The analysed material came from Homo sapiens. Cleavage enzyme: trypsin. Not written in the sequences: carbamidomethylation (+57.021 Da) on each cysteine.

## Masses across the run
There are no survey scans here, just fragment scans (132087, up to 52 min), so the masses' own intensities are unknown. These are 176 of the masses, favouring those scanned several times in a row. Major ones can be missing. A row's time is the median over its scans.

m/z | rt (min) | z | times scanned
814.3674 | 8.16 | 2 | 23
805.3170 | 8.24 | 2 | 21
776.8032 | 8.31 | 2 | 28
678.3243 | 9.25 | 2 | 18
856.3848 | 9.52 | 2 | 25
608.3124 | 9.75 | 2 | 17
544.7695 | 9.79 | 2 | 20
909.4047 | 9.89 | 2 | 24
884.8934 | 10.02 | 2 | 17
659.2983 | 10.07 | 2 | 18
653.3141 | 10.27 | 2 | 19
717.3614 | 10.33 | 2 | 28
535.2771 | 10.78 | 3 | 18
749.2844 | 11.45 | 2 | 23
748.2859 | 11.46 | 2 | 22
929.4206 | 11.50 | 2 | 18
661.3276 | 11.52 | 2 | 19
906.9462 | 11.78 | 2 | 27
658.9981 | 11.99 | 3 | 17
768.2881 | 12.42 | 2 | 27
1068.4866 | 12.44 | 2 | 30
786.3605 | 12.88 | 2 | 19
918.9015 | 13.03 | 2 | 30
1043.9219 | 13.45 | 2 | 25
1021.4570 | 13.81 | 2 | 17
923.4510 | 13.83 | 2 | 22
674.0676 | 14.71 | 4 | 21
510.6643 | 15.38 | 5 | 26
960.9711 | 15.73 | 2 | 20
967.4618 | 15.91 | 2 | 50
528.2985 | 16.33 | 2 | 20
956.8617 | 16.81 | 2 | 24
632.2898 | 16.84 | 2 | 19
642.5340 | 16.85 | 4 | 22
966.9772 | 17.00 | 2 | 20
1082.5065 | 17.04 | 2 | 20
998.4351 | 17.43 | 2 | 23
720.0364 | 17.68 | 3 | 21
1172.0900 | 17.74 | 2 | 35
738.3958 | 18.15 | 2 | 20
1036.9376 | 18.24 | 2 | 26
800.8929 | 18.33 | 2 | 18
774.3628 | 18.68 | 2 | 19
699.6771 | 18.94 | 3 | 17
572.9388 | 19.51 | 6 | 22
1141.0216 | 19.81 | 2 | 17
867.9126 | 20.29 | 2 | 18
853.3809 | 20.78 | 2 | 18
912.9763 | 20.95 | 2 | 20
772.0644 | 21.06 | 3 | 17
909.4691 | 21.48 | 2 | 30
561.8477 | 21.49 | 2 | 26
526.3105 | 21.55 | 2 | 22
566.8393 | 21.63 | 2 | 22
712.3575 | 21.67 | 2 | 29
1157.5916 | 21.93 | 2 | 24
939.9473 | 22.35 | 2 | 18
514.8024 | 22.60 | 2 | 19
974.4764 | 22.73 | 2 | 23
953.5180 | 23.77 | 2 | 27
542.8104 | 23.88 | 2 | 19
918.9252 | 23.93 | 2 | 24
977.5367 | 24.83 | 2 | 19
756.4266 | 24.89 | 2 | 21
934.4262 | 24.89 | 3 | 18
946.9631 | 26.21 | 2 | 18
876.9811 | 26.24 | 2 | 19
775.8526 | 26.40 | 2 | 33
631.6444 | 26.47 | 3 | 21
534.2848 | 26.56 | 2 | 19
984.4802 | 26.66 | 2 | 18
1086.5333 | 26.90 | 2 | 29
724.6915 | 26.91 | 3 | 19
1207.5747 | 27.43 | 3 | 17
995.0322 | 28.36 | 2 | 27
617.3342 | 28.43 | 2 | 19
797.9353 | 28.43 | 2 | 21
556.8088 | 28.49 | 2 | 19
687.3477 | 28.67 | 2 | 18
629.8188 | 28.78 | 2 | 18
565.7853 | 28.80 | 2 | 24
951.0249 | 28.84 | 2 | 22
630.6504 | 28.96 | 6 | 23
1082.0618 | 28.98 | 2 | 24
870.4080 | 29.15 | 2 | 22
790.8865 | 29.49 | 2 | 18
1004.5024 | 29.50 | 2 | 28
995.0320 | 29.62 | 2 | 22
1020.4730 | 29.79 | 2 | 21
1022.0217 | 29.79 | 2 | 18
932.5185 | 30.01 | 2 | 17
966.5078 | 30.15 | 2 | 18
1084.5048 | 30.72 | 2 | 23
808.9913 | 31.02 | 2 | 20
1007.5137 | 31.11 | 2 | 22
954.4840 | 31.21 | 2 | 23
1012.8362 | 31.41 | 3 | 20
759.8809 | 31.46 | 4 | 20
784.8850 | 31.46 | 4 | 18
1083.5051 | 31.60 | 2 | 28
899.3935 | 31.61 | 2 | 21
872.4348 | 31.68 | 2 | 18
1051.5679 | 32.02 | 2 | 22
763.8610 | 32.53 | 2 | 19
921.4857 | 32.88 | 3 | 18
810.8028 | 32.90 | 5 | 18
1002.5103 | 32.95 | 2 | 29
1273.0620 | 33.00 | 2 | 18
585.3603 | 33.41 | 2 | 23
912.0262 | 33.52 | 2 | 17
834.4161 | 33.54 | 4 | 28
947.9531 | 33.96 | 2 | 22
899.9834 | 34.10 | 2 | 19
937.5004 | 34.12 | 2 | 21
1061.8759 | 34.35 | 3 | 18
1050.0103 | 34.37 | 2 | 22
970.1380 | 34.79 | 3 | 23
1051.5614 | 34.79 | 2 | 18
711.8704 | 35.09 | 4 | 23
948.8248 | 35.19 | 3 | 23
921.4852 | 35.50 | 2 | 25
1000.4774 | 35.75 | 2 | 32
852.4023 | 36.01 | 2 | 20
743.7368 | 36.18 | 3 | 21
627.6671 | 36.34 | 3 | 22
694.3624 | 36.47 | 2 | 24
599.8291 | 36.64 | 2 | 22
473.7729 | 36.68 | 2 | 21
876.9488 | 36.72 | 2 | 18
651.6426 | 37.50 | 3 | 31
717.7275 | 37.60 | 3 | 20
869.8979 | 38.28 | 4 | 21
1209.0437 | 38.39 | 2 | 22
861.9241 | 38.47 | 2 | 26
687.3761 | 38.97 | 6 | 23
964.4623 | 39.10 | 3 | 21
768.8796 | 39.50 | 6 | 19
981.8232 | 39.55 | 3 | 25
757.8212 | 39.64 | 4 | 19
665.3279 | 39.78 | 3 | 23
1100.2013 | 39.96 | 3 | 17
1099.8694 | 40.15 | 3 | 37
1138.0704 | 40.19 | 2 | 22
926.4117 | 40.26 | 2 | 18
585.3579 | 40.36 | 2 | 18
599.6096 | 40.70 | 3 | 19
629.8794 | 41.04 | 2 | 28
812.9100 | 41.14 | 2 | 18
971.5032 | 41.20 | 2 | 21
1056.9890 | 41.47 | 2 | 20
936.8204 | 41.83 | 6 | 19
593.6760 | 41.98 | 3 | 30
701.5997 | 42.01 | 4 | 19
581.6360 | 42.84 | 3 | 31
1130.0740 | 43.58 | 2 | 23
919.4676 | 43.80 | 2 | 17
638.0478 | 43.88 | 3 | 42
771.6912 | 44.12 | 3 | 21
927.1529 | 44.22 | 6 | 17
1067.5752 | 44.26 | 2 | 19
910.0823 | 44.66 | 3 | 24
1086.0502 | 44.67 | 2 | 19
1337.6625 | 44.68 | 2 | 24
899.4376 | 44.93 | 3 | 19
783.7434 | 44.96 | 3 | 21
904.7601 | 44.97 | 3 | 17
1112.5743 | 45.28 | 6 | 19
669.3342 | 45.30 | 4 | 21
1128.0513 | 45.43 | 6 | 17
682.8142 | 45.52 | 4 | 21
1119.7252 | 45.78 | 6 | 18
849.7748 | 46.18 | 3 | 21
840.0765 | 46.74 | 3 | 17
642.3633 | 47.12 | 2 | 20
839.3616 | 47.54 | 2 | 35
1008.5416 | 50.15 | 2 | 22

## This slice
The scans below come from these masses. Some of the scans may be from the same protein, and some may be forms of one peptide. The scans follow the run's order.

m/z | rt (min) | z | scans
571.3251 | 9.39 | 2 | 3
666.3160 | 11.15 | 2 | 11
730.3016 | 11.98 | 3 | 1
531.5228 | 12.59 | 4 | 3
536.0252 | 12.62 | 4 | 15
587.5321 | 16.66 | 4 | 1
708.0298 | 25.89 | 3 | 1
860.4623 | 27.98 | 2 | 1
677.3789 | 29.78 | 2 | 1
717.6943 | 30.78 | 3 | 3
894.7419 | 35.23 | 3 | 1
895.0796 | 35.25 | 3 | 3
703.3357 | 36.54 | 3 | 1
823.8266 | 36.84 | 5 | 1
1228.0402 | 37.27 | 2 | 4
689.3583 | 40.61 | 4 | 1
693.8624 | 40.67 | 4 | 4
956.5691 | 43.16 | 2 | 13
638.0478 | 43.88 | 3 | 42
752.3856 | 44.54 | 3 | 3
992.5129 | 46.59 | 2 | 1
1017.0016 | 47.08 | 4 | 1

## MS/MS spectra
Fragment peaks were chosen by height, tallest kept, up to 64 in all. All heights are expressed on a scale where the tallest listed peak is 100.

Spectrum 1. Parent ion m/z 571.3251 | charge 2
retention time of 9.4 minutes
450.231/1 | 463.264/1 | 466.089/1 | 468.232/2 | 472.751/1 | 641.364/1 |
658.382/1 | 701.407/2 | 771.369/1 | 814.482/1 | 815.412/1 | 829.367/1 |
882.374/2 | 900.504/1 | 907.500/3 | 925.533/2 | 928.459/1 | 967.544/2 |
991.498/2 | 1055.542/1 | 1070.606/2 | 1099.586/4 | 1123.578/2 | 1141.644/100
Plausible peptides:
- AQQLEQIRR: high
Protein: Inositol-3-phosphate synthase 1 (ISYNA1, Q9NPH2)
Labelled peaks:
701.407 y5
814.482 y6
1070.606 y8
967.544 b8
925.533 y7-NH3
463.264 y7-NH3++
1141.644 p

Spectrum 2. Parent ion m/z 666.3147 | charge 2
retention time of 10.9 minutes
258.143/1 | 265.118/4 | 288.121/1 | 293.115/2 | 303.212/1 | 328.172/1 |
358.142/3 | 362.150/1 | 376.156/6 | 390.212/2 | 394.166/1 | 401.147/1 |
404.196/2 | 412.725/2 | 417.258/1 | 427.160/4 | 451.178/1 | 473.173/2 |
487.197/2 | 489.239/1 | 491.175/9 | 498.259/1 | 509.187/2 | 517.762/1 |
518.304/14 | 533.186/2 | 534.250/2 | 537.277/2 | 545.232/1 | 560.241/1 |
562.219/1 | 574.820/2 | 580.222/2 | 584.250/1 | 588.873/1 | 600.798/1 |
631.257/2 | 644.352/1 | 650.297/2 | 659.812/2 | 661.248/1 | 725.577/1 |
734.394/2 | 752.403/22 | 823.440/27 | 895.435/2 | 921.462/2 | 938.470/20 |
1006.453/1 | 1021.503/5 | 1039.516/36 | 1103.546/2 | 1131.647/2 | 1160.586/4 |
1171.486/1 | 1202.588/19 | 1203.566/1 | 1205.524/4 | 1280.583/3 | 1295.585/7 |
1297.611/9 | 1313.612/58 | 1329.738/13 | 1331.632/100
Plausible peptides:
- EYTDASFTNRK: very high
Protein: Ceruloplasmin (CP, P00450)
Labelled peaks:
303.212 y2
417.258 y3
518.304 y4
752.403 y6
823.440 y7
938.470 y8
1039.516 y9
1202.588 y10
293.115 b2
394.166 b3
509.187 b4
580.222 b5
734.394 y6-H2O
1021.503 y9-H2O
376.156 b3-H2O
491.175 b4-H2O
562.219 b5-H2O
584.250 b10-H2O++
265.118 a2
288.121 internal-TDA

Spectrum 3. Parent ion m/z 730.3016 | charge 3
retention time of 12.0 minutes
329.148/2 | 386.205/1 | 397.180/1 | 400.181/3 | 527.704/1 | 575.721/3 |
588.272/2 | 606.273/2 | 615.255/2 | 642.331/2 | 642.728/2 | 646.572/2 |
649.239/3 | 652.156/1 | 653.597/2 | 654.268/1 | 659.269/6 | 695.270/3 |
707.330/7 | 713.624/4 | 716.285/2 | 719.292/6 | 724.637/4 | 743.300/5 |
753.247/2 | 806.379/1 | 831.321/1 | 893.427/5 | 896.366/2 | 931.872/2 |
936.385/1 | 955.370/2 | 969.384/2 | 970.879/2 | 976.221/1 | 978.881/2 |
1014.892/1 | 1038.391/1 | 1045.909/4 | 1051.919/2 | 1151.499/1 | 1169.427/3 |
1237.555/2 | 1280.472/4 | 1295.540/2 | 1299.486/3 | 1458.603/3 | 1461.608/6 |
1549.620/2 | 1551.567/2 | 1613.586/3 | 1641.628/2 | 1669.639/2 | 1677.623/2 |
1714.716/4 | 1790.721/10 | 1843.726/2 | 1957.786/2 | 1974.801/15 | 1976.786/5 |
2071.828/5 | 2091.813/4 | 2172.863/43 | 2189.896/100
Plausible peptides:
- VDNALQSGNSQESVTEQDSK and an iron(III) ion in place of three protons (+52.911 Da), position not fixed by the fragments: low
Protein: Immunoglobulin kappa light chain (P0DOX7) (or a close relative), if the peptide is right
Labelled peaks:
606.273 y5
707.330 y6
806.379 y7
893.427 y8
1974.801 y18
329.148 b3
400.181 b4
588.272 y5-H2O
1843.726 y17-NH3
1957.786 y18-NH3
978.881 y18-H2O++
2071.828 y19-H2O
724.637 p-NH3+++

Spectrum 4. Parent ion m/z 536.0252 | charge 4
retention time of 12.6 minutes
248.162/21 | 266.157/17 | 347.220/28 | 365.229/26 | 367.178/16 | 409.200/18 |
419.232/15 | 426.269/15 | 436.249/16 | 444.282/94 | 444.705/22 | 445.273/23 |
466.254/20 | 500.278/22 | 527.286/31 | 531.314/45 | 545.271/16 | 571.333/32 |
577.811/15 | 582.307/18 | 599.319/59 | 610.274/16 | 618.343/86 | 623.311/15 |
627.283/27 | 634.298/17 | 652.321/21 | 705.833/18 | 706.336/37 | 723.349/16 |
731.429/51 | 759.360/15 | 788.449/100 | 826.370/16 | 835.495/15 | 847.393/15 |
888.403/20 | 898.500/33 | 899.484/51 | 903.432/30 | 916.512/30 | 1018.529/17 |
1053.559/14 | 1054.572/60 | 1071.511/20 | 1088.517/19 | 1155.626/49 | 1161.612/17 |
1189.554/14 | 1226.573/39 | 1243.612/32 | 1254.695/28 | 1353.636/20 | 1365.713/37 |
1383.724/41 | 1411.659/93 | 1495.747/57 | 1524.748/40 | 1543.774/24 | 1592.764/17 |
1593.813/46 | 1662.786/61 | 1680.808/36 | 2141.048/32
Plausible peptides:
- HKVYACEVTHQGLSSPVTK: very high
Protein: Immunoglobulin kappa light chain (P0DOX7) (or a close relative)
Labelled peaks:
248.162 y2
444.282 y4
531.314 y5
618.343 y6
731.429 y7
788.449 y8
916.512 y9
1053.559 y10
527.286 y10++
577.811 y11++
266.157 b2
365.229 b3
759.360 b6
888.403 b7
444.705 b7++
1088.517 b9
409.200 b10+++
1353.636 b11
705.833 b12++
426.269 y4-H2O
898.500 y9-H2O
899.484 y9-NH3
1365.713 y13-NH3
1524.748 y14-H2O
347.220 b3-H2O
582.307 b5-NH3
1592.764 b14-H2O

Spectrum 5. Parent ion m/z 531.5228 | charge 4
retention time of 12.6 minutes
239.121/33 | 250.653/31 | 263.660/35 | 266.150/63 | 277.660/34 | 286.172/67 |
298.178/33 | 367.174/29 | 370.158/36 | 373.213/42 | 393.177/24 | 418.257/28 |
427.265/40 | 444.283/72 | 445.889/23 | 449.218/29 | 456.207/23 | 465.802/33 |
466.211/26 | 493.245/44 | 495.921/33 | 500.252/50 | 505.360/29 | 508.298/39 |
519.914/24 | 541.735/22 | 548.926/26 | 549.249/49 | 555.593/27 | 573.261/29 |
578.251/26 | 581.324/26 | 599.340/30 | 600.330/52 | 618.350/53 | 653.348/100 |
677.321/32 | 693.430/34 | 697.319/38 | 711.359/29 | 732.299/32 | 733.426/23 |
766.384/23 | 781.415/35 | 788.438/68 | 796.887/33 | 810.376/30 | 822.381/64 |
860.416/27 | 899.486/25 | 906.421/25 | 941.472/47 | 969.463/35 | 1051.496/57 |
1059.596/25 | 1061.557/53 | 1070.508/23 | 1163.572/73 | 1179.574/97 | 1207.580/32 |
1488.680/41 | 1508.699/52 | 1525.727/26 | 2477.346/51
Plausible peptides:
- HKVYACE[-18.0106]VTHQGLSSPVTK: very low
- HKVYACEVT[-18.0106]HQGLSSPVTK: very low
Same sequence; the site is what is uncertain.
Protein: Immunoglobulin kappa light chain (P0DOX7) (or a close relative), if the peptide is right
Labelled peaks, assuming the first:
444.283 y4
618.350 y6
788.438 y8
599.340 b5
969.463 b8
1070.508 b9
1207.580 b10
445.889 b11+++
796.887 b14++
600.330 y6-H2O
899.486 y9-NH3
581.324 b5-H2O
1488.680 b13-NH3
941.472 a8
1179.574 a10
298.178 internal-PVT
367.174 internal-THQ
449.218 internal-E[-18.0106]VTH

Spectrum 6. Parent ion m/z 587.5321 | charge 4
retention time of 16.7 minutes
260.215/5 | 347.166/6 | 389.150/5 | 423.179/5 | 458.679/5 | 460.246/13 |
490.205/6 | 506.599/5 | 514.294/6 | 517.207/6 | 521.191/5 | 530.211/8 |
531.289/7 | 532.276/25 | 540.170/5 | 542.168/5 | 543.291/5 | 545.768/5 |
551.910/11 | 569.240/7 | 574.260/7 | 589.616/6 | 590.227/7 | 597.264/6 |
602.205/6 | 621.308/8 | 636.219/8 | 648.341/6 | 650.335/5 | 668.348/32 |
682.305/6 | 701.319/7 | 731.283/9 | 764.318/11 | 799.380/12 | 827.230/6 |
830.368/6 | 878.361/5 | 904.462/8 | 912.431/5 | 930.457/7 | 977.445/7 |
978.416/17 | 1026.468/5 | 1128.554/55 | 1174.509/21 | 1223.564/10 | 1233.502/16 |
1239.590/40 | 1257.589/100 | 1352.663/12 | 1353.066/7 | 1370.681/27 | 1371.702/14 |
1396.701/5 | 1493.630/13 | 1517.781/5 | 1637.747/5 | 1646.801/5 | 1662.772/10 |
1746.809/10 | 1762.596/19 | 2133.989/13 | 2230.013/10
Plausible peptides:
- VNKDDEEFIESNKMHAIN[+0.9840]GR: high
Protein: Ceruloplasmin (CP, P00450)
Labelled peaks:
347.166 y3
460.246 y4
531.289 y5
668.348 y6
799.380 y7
1128.554 y10
1257.589 y11
1370.681 y12
1517.781 y13
506.599 y13+++
1646.801 y14
2133.989 y18
701.319 b6
830.368 b7
1239.590 y11-H2O
1352.663 y12-H2O
2230.013 y19-H2O
521.191 internal-DEEF

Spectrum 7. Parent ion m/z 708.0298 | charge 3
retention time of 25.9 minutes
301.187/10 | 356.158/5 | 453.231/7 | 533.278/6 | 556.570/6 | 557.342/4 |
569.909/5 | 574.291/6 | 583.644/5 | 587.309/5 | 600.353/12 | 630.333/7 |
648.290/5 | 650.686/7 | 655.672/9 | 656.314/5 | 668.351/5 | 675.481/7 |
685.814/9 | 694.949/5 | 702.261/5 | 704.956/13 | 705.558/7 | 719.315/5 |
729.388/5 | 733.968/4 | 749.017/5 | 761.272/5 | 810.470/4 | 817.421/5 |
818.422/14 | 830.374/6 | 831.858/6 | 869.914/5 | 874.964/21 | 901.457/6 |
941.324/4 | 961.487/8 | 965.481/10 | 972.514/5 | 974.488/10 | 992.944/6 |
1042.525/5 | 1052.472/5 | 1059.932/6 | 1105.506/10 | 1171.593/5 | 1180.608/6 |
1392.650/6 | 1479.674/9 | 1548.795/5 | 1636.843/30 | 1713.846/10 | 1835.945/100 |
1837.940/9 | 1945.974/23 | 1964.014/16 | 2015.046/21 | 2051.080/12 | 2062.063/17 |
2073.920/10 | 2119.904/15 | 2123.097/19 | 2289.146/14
Plausible peptides:
- ASQSINTWLAW[+15.9949]YQQKPGK: very low
- ASQSINTW[+15.9949]LAWYQQKPGK: very low
Same sequence; the site is what is uncertain.
Protein: Immunoglobulin kappa light chain (P0DOX7), if the peptide is right
Labelled peaks, assuming the first:
301.187 y3
557.342 y5
818.422 y13++
874.964 y14++
1835.945 y15
1964.014 y16
356.158 b4-H2O

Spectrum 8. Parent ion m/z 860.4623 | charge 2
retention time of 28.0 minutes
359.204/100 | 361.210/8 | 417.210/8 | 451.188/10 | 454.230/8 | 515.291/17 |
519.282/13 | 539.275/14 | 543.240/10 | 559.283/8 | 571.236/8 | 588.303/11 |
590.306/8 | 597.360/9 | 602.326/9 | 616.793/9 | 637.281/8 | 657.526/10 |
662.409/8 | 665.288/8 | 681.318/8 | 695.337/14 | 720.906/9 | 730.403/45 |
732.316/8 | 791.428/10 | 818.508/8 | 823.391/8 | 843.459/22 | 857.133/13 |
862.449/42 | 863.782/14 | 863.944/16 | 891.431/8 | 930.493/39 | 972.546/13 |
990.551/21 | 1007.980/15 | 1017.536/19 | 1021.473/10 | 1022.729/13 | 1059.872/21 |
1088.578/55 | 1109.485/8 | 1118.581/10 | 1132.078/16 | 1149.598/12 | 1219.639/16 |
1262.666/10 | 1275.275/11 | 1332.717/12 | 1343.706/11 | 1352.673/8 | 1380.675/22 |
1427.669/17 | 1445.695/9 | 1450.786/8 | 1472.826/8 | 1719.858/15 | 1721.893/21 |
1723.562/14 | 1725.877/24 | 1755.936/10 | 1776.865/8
Plausible peptides: no reliable match

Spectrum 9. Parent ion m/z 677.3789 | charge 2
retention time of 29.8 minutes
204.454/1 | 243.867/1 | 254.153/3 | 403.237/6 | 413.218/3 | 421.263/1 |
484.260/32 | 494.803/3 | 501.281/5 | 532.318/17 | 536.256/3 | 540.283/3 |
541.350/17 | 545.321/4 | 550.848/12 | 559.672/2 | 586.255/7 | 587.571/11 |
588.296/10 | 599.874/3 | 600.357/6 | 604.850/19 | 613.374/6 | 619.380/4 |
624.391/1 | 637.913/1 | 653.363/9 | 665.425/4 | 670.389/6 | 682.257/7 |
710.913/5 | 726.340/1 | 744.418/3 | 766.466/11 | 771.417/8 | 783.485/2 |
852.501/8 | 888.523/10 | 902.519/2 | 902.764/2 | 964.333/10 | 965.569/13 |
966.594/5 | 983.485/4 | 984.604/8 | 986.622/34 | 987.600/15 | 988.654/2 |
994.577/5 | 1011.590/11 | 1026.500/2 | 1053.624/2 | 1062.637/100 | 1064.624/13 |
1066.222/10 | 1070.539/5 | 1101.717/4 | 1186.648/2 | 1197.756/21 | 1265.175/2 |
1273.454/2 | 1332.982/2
Plausible peptides:
- GAYPLS[-18.0106]IEPIGVR: high
Protein: Ceruloplasmin (CP, P00450)
Labelled peaks:
541.350 y5
670.389 y6
783.485 y7
852.501 y8
965.569 y9
1062.637 y10
653.363 y6-NH3
766.466 y7-NH3
604.850 y11-NH3++
484.260 b5-H2O

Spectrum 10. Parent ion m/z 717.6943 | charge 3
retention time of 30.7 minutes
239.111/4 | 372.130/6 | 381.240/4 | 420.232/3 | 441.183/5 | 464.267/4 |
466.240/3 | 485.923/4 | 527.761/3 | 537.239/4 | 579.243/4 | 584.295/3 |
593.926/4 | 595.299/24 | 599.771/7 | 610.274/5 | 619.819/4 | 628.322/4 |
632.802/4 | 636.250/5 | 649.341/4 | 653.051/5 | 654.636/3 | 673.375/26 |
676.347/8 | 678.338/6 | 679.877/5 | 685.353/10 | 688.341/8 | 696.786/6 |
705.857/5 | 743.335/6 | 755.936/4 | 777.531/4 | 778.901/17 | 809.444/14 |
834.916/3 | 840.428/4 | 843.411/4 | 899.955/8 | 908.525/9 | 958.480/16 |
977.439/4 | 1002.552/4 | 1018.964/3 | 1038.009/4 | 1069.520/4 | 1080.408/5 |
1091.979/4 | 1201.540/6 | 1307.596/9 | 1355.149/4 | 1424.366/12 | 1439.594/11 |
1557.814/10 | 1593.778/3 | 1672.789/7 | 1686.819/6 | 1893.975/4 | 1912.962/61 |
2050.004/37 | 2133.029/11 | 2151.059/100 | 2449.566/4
Plausible peptides: no confident match

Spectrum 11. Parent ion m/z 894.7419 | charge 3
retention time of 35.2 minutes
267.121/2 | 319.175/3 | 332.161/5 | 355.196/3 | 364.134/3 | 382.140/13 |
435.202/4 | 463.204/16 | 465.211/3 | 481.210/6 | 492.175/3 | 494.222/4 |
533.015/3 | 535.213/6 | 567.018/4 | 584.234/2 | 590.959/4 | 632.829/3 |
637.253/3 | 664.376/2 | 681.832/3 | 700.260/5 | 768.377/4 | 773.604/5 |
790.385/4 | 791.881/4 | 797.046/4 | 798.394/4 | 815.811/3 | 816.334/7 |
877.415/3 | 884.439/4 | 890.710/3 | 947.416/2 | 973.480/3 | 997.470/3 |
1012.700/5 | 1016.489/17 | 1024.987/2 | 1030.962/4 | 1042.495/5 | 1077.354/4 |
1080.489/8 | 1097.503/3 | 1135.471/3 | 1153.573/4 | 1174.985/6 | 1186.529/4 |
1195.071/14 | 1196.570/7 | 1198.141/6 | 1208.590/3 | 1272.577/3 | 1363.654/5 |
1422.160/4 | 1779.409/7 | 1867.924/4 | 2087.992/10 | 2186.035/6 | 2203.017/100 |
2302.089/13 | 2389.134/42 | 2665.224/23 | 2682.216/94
Plausible peptides:
- MYSVNGYTFGSLPGLSMCAEDRVK: high
Protein: Ceruloplasmin (CP, P00450)
Labelled peaks:
877.415 y7
1208.590 y10
681.832 y12++
1867.924 y17
2087.992 y19
382.140 b3
481.210 b4
364.134 b3-H2O
463.204 b4-H2O
267.121 a2

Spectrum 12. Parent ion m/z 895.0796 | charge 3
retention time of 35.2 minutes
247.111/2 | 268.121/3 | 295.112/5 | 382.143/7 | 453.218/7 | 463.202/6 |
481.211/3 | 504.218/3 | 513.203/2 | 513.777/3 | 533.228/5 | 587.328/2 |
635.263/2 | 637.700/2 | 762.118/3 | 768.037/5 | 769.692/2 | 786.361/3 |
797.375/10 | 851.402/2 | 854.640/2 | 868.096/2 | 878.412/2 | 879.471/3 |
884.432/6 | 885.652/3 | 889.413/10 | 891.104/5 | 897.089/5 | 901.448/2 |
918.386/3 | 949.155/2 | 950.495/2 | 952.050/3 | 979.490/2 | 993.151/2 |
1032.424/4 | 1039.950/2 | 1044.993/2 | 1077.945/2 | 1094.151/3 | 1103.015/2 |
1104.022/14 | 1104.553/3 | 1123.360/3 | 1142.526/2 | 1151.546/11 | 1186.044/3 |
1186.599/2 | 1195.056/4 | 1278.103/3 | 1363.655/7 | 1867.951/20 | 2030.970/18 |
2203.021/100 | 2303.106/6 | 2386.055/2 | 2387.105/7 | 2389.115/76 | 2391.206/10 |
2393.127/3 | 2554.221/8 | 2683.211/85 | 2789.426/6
Plausible peptides: no reliable match

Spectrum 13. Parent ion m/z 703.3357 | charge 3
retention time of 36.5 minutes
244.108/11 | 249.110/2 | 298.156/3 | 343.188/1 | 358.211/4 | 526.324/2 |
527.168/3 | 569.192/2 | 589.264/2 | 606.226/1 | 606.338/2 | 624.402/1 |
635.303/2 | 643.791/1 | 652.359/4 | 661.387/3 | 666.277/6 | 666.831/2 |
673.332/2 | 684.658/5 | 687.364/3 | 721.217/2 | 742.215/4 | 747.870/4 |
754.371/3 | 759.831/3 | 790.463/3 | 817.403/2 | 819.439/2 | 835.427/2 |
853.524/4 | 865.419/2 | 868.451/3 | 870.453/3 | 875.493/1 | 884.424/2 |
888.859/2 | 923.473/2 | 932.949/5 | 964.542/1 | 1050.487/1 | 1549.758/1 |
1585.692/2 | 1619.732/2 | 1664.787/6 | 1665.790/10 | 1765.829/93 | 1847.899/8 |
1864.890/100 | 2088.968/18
Plausible peptides:
- GWVTDGFSSLKDYW[+31.9898]STVK: very low
Protein: Apolipoprotein C-III (APOC3, P02656), if the peptide is right
Labelled peaks:
673.332 y11++
1549.758 y13
1664.787 y14
1765.829 y15
1864.890 y16
932.949 y16++
244.108 b2
1050.487 b10
635.303 y5-NH3
1665.790 y14 isotope

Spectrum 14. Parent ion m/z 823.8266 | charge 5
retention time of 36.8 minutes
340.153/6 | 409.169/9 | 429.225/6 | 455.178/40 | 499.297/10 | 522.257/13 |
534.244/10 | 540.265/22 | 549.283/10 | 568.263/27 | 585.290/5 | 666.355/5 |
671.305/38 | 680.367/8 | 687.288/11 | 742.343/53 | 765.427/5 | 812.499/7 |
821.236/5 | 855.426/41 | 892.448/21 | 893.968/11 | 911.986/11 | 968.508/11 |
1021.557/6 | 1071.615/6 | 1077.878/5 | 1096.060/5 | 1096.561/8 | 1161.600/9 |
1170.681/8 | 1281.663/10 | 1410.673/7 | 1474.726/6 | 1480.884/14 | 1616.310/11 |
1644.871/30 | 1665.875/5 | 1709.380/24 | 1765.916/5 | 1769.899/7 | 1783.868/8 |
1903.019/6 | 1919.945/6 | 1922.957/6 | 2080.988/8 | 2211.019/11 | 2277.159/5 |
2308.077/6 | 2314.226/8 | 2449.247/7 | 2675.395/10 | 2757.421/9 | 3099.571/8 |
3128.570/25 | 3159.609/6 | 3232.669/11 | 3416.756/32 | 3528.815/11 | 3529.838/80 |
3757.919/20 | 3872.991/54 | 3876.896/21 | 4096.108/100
Plausible peptides:
- QIDDILSVASVRPAVLQVECHPYLAQNELIAHCQAR as its M+1 isotope: very low
- QIDDILSVASVRPAVLQ[+0.9840]VECHPYLAQNELIAHCQAR: very low
Protein: Aldo-keto reductase family 1 member A1 (AKR1A1, P14550), if the peptide is right
Labelled peaks, assuming the first:
534.244 y4
671.305 y5
742.343 y6
855.426 y7
968.508 y8
549.283 y9++
1410.673 y12
1783.868 y15
892.448 y15++
2080.988 y17
3159.609 y27
3416.756 y30
3529.838 y31
3757.919 y33
3872.991 y34
585.290 b5
540.265 y9-H2O++
340.153 b3-NH3
455.178 b4-NH3
568.263 b5-NH3
680.367 b6-H2O
2314.226 b21-NH3
2757.421 b25-H2O
3128.570 b28-H2O

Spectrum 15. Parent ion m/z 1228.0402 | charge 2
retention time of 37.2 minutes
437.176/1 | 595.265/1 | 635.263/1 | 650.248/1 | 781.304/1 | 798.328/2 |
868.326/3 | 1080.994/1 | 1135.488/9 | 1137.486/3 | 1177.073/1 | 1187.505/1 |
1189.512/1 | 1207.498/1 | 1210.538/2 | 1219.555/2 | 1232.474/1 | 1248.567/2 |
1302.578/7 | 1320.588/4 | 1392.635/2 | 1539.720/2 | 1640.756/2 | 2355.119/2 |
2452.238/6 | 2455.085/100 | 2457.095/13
Plausible peptides:
- MYSVNGYTFGSLPGLSMCAEDR: high
Protein: Ceruloplasmin (CP, P00450)
Labelled peaks:
650.248 y5
781.304 y6
868.326 y7
1135.488 y10
1248.567 y11
1392.635 y13
1539.720 y14
1640.756 y15
1080.994 y20++
595.265 b5
1207.498 b11
1320.588 b12
798.328 b7-NH3
1189.512 b11-H2O
1302.578 b12-H2O
2455.085 p

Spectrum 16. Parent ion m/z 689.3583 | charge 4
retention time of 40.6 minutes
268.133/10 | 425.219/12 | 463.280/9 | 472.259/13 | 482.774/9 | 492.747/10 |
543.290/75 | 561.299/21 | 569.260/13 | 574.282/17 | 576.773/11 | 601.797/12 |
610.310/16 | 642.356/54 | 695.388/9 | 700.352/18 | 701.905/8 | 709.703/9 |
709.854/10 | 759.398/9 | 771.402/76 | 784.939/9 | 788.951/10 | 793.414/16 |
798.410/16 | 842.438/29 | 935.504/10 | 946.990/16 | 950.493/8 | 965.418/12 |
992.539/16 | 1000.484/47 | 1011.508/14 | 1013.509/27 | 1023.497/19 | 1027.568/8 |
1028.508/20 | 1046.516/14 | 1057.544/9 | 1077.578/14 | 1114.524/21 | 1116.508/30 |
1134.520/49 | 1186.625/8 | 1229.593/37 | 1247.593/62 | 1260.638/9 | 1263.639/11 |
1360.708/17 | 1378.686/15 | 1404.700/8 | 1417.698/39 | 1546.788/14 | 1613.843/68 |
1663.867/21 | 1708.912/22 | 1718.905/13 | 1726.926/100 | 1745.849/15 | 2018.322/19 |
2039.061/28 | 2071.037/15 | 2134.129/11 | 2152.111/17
Plausible peptides:
- ERGPEEEHLGILGPVIWAEVGDT[-18.0106]IR: very low
- ERGPEEEHLGILGPVIWAEVGD[-18.0106]TIR: very low
Same sequence; the site is what is uncertain.
Protein: Ceruloplasmin (CP, P00450), if the peptide is right
Labelled peaks, assuming the first:
543.290 y5
642.356 y6
771.402 y7
842.438 y8
1028.508 y9
569.260 b5
1134.520 b10
1247.593 b11
1360.708 b12
1417.698 b13
1613.843 b15
1726.926 b16
1011.508 y9-NH3
1116.508 b10-H2O
1229.593 b11-H2O
700.352 b13-H2O++
798.410 b15-H2O++
1708.912 b16-H2O

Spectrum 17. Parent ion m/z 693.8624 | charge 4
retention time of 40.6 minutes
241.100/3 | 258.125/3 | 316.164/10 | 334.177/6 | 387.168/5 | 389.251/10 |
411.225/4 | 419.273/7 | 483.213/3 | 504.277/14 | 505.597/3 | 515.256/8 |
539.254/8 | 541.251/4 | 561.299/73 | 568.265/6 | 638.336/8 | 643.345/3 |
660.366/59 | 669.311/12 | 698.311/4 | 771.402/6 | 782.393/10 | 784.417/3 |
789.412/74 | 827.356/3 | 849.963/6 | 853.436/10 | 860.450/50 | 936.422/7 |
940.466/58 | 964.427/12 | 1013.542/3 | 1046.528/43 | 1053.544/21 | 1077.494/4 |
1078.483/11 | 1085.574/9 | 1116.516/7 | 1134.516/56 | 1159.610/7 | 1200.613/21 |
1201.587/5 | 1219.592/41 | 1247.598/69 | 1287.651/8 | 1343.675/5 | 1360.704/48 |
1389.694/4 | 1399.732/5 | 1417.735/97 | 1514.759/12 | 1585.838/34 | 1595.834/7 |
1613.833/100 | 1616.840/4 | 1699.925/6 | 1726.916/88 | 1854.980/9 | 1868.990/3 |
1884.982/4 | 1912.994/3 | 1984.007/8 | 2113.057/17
Plausible peptides:
- ERGPEEEHLGILGPVIWAEVGDTIR: very high
Protein: Ceruloplasmin (CP, P00450)
Labelled peaks:
389.251 y3
504.277 y4
561.299 y5
660.366 y6
789.412 y7
860.450 y8
1046.528 y9
1159.610 y10
698.311 b6
827.356 b7
964.427 b8
1077.494 b9
539.254 b9++
1134.516 b10
1247.598 b11
1360.704 b12
1514.759 b14
505.597 b14+++
1613.833 b15
1726.916 b16
1912.994 b17
638.336 b17+++
1984.007 b18
2113.057 b19
643.345 y6-NH3
771.402 y7-H2O
515.256 y9-NH3++
1116.516 b10-H2O
1343.675 b12-NH3
1595.834 b15-H2O
936.422 a8
1585.838 a15
258.125 internal-WA
387.168 internal-WAE
Probable second peptide in the scan: VSFLSALEEYTK (2+), giving b3 334.177, y3 411.225, y5 669.311, y6 782.393, y7 853.436, y8 940.466, y9 1053.544, y10 1200.613, y11 1287.651

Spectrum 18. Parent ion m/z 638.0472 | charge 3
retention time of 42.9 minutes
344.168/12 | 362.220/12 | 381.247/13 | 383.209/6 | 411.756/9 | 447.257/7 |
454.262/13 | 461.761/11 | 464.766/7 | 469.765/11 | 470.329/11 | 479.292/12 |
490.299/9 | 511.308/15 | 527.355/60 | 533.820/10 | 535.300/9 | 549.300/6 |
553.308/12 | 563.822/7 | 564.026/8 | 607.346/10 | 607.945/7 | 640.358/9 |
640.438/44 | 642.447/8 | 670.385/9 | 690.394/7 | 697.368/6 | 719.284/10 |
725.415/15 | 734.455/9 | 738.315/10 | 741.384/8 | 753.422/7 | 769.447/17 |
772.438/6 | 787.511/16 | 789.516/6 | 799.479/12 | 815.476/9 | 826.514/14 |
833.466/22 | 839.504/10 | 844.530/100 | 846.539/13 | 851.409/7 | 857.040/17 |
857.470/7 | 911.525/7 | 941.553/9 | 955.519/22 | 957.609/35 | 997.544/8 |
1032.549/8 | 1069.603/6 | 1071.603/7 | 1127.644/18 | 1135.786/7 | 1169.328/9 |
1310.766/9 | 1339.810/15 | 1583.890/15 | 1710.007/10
Plausible peptides:
- TTIEKPVWLGFLGPIIK: very high
Protein: Ceruloplasmin (CP, P00450)
Labelled peaks:
470.329 y4
527.355 y5
640.438 y6
787.511 y7
844.530 y8
957.609 y9
1339.810 y12
734.455 y13++
1710.007 y15
670.385 b6
769.447 b7
955.519 b8
381.247 internal-LGPI
383.209 internal-PVW
454.262 internal-EKPV
553.308 internal-PVWLG

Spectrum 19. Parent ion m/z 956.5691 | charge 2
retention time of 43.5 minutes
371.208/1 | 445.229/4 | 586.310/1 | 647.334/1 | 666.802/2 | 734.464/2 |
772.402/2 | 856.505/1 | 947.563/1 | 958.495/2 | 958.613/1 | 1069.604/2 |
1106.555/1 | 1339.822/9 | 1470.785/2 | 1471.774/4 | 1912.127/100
Plausible peptides:
- TTIEKPVWLGFLGPIIK: low
Protein: Ceruloplasmin (CP, P00450), if the peptide is right
Labelled peaks:
1339.822 y12
734.464 y13++
445.229 b4
947.563 p-H2O++
1912.127 p

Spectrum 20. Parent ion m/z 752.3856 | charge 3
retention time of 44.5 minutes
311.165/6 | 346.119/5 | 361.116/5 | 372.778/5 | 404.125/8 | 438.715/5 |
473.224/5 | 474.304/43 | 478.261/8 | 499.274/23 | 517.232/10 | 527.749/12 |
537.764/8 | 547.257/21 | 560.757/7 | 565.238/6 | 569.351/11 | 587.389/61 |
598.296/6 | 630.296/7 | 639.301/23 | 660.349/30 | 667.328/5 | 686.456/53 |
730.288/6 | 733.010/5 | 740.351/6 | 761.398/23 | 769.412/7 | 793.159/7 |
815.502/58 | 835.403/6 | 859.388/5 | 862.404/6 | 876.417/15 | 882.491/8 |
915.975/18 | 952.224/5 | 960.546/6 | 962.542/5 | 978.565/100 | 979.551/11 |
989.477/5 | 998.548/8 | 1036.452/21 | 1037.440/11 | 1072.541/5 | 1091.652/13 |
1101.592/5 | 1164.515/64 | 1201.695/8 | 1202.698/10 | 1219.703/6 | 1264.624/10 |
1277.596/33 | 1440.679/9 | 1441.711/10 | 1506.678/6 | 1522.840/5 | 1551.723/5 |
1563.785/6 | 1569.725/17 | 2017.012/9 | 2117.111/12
Plausible peptides:
- DRFQLTDCQIYEVLSVIR: very high
Protein: Dihydropyrimidinase-related protein 2 (DPYSL2, Q16555)
Labelled peaks:
474.304 y4
587.389 y5
686.456 y6
815.502 y7
978.565 y8
1091.652 y9
1219.703 y10
547.257 b4
660.349 b5
761.398 b6
876.417 b7
438.715 b7++
1036.452 b8
1164.515 b9
1277.596 b10
639.301 b10++
1440.679 b11
960.546 y8-H2O
1201.695 y10-H2O
859.388 b7-NH3
630.296 b10-H2O++
404.125 internal-DCQ
1202.698 y10-H2O isotope

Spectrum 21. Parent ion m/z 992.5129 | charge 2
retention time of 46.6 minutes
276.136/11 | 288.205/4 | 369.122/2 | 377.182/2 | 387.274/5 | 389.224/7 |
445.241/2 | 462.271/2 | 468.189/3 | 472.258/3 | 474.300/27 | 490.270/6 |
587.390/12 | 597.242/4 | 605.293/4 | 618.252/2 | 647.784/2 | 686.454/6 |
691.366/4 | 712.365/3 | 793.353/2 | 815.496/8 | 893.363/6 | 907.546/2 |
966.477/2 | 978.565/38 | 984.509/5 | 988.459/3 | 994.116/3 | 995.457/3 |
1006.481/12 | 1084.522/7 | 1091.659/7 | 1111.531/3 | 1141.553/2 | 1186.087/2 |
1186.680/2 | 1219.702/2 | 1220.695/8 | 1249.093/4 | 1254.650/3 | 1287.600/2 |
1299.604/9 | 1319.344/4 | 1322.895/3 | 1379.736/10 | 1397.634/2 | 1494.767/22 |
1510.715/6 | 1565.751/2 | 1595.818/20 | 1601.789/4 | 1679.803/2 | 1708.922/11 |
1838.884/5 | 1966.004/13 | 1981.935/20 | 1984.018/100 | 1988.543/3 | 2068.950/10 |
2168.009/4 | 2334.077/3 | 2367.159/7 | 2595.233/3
Compared with scan 20, the neutral mass is about 271.12 Da lighter. Recurring here: that scan's y4, y5, y6, y7, y8, y9 and y10. Moved by the same mass: scan 20's b4 to 276.136 (b2 here), b5 to 389.224 (b3 here), b6 to 490.270 (b4 here), b7 to 605.293 (b5 here), b10 to 1006.481 (b8 here).
Plausible peptides:
- FQLTDCQIYEVLSVIR: very high
Protein: Dihydropyrimidinase-related protein 2 (DPYSL2, Q16555)
Labelled peaks:
288.205 y2
387.274 y3
474.300 y4
587.390 y5
686.454 y6
815.496 y7
978.565 y8
1091.659 y9
1219.702 y10
1379.736 y11
1494.767 y12
1595.818 y13
1708.922 y14
276.136 b2
389.224 b3
490.270 b4
605.293 b5
1006.481 b8
1397.634 b11
1510.715 b12
472.258 b4-H2O
988.459 b8-H2O
1679.803 b14-NH3
462.271 a4
1984.018 p

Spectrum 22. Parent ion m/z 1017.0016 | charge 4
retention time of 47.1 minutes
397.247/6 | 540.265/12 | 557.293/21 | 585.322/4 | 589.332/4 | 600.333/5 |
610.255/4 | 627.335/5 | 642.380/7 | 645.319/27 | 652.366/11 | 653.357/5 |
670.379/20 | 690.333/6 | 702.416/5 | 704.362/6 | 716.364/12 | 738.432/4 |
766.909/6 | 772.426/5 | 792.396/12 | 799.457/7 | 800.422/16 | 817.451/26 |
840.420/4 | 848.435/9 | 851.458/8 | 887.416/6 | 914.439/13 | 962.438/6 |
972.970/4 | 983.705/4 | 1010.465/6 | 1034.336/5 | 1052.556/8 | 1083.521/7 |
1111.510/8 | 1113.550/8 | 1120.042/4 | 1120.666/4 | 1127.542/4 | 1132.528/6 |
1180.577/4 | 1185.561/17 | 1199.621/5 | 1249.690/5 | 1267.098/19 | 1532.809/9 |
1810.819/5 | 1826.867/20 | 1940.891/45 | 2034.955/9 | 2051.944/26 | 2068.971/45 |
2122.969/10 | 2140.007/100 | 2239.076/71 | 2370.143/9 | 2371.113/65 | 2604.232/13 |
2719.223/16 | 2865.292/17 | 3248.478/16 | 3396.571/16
Plausible peptides:
- IDTINLFPATLFDAYMVAQNPGEWMLSCQNLNHLK: high
Protein: Ceruloplasmin (CP, P00450)
Labelled peaks:
738.432 y6
1113.550 y9
1940.891 y16
2068.971 y17
690.333 y17+++
2140.007 y18
1120.042 y19++
2370.143 y20
1185.561 y20++
1267.098 y21++
2604.232 y22
2719.223 y23
3248.478 y28
1083.521 y28+++
1132.528 y29+++
557.293 b5
670.379 b6
817.451 b7
1532.809 b14
1826.867 b16
2239.076 b20
962.438 y16-NH3++
2051.944 y17-NH3
2122.969 y18-NH3
1111.510 y19-NH3++
540.265 b5-NH3
652.366 b6-H2O
653.357 b6-NH3
800.422 b7-NH3
642.380 a6

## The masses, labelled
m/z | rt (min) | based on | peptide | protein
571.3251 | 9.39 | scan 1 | AQQLEQIRR | ISYNA1
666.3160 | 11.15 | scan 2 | EYTDASFTNRK | CP
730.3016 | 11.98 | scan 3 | VDNALQSGNSQESVTEQDSK + an iron(III) ion in place of three protons (+52.911 Da) (site open) (only a guess) | Immunoglobulin kappa light chain (P0DOX7) (or a close relative), if the peptide is right
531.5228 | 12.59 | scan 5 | HKVYACE[-18.0106]VTHQGLSSPVTK (only a guess) | Immunoglobulin kappa light chain (P0DOX7) (or a close relative), if the peptide is right
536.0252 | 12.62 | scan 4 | HKVYACEVTHQGLSSPVTK | Immunoglobulin kappa light chain (P0DOX7) (or a close relative)
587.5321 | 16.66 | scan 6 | VNKDDEEFIESNKMHAIN[+0.9840]GR | CP
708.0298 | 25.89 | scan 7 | ASQSINTWLAW[+15.9949]YQQKPGK (only a guess) | Immunoglobulin kappa light chain (P0DOX7), if the peptide is right
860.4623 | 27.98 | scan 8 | unlabelled | -
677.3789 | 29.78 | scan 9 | GAYPLS[-18.0106]IEPIGVR | CP
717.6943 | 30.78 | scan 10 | unlabelled | -
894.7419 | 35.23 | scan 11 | MYSVNGYTFGSLPGLSMCAEDRVK | CP
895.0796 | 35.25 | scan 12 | unlabelled | -
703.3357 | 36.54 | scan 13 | GWVTDGFSSLKDYW[+31.9898]STVK (only a guess) | APOC3, if the peptide is right
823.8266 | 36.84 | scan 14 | QIDDILSVASVRPAVLQVECHPYLAQNELIAHCQAR as its M+1 isotope (only a guess) | AKR1A1, if the peptide is right
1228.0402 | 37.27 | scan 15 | MYSVNGYTFGSLPGLSMCAEDR | CP
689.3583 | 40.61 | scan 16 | ERGPEEEHLGILGPVIWAEVGDT[-18.0106]IR (only a guess) | CP, if the peptide is right
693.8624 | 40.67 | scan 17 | ERGPEEEHLGILGPVIWAEVGDTIR | CP
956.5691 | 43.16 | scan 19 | TTIEKPVWLGFLGPIIK (uncertain) | CP, if the peptide is right
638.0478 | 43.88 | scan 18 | TTIEKPVWLGFLGPIIK | CP
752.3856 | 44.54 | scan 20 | DRFQLTDCQIYEVLSVIR | DPYSL2
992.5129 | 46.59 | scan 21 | FQLTDCQIYEVLSVIR | DPYSL2
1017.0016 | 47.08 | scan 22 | IDTINLFPATLFDAYMVAQNPGEWMLSCQNLNHLK | CP

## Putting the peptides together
- Scans 2, 6, 9, 11, 15, 17, 18 and 22: 8 peptides of Ceruloplasmin (CP, P00450). These scans cover residues 82-98, 259-282, 311-345, 427-462, 469-481 and 945-964 of its 1065 residues. Scans 16 and 19 may belong here too.
- Scans 20 and 21: 2 peptides of Dihydropyrimidinase-related protein 2 (DPYSL2, Q16555). These scans cover residues 172-189 of its 572 residues.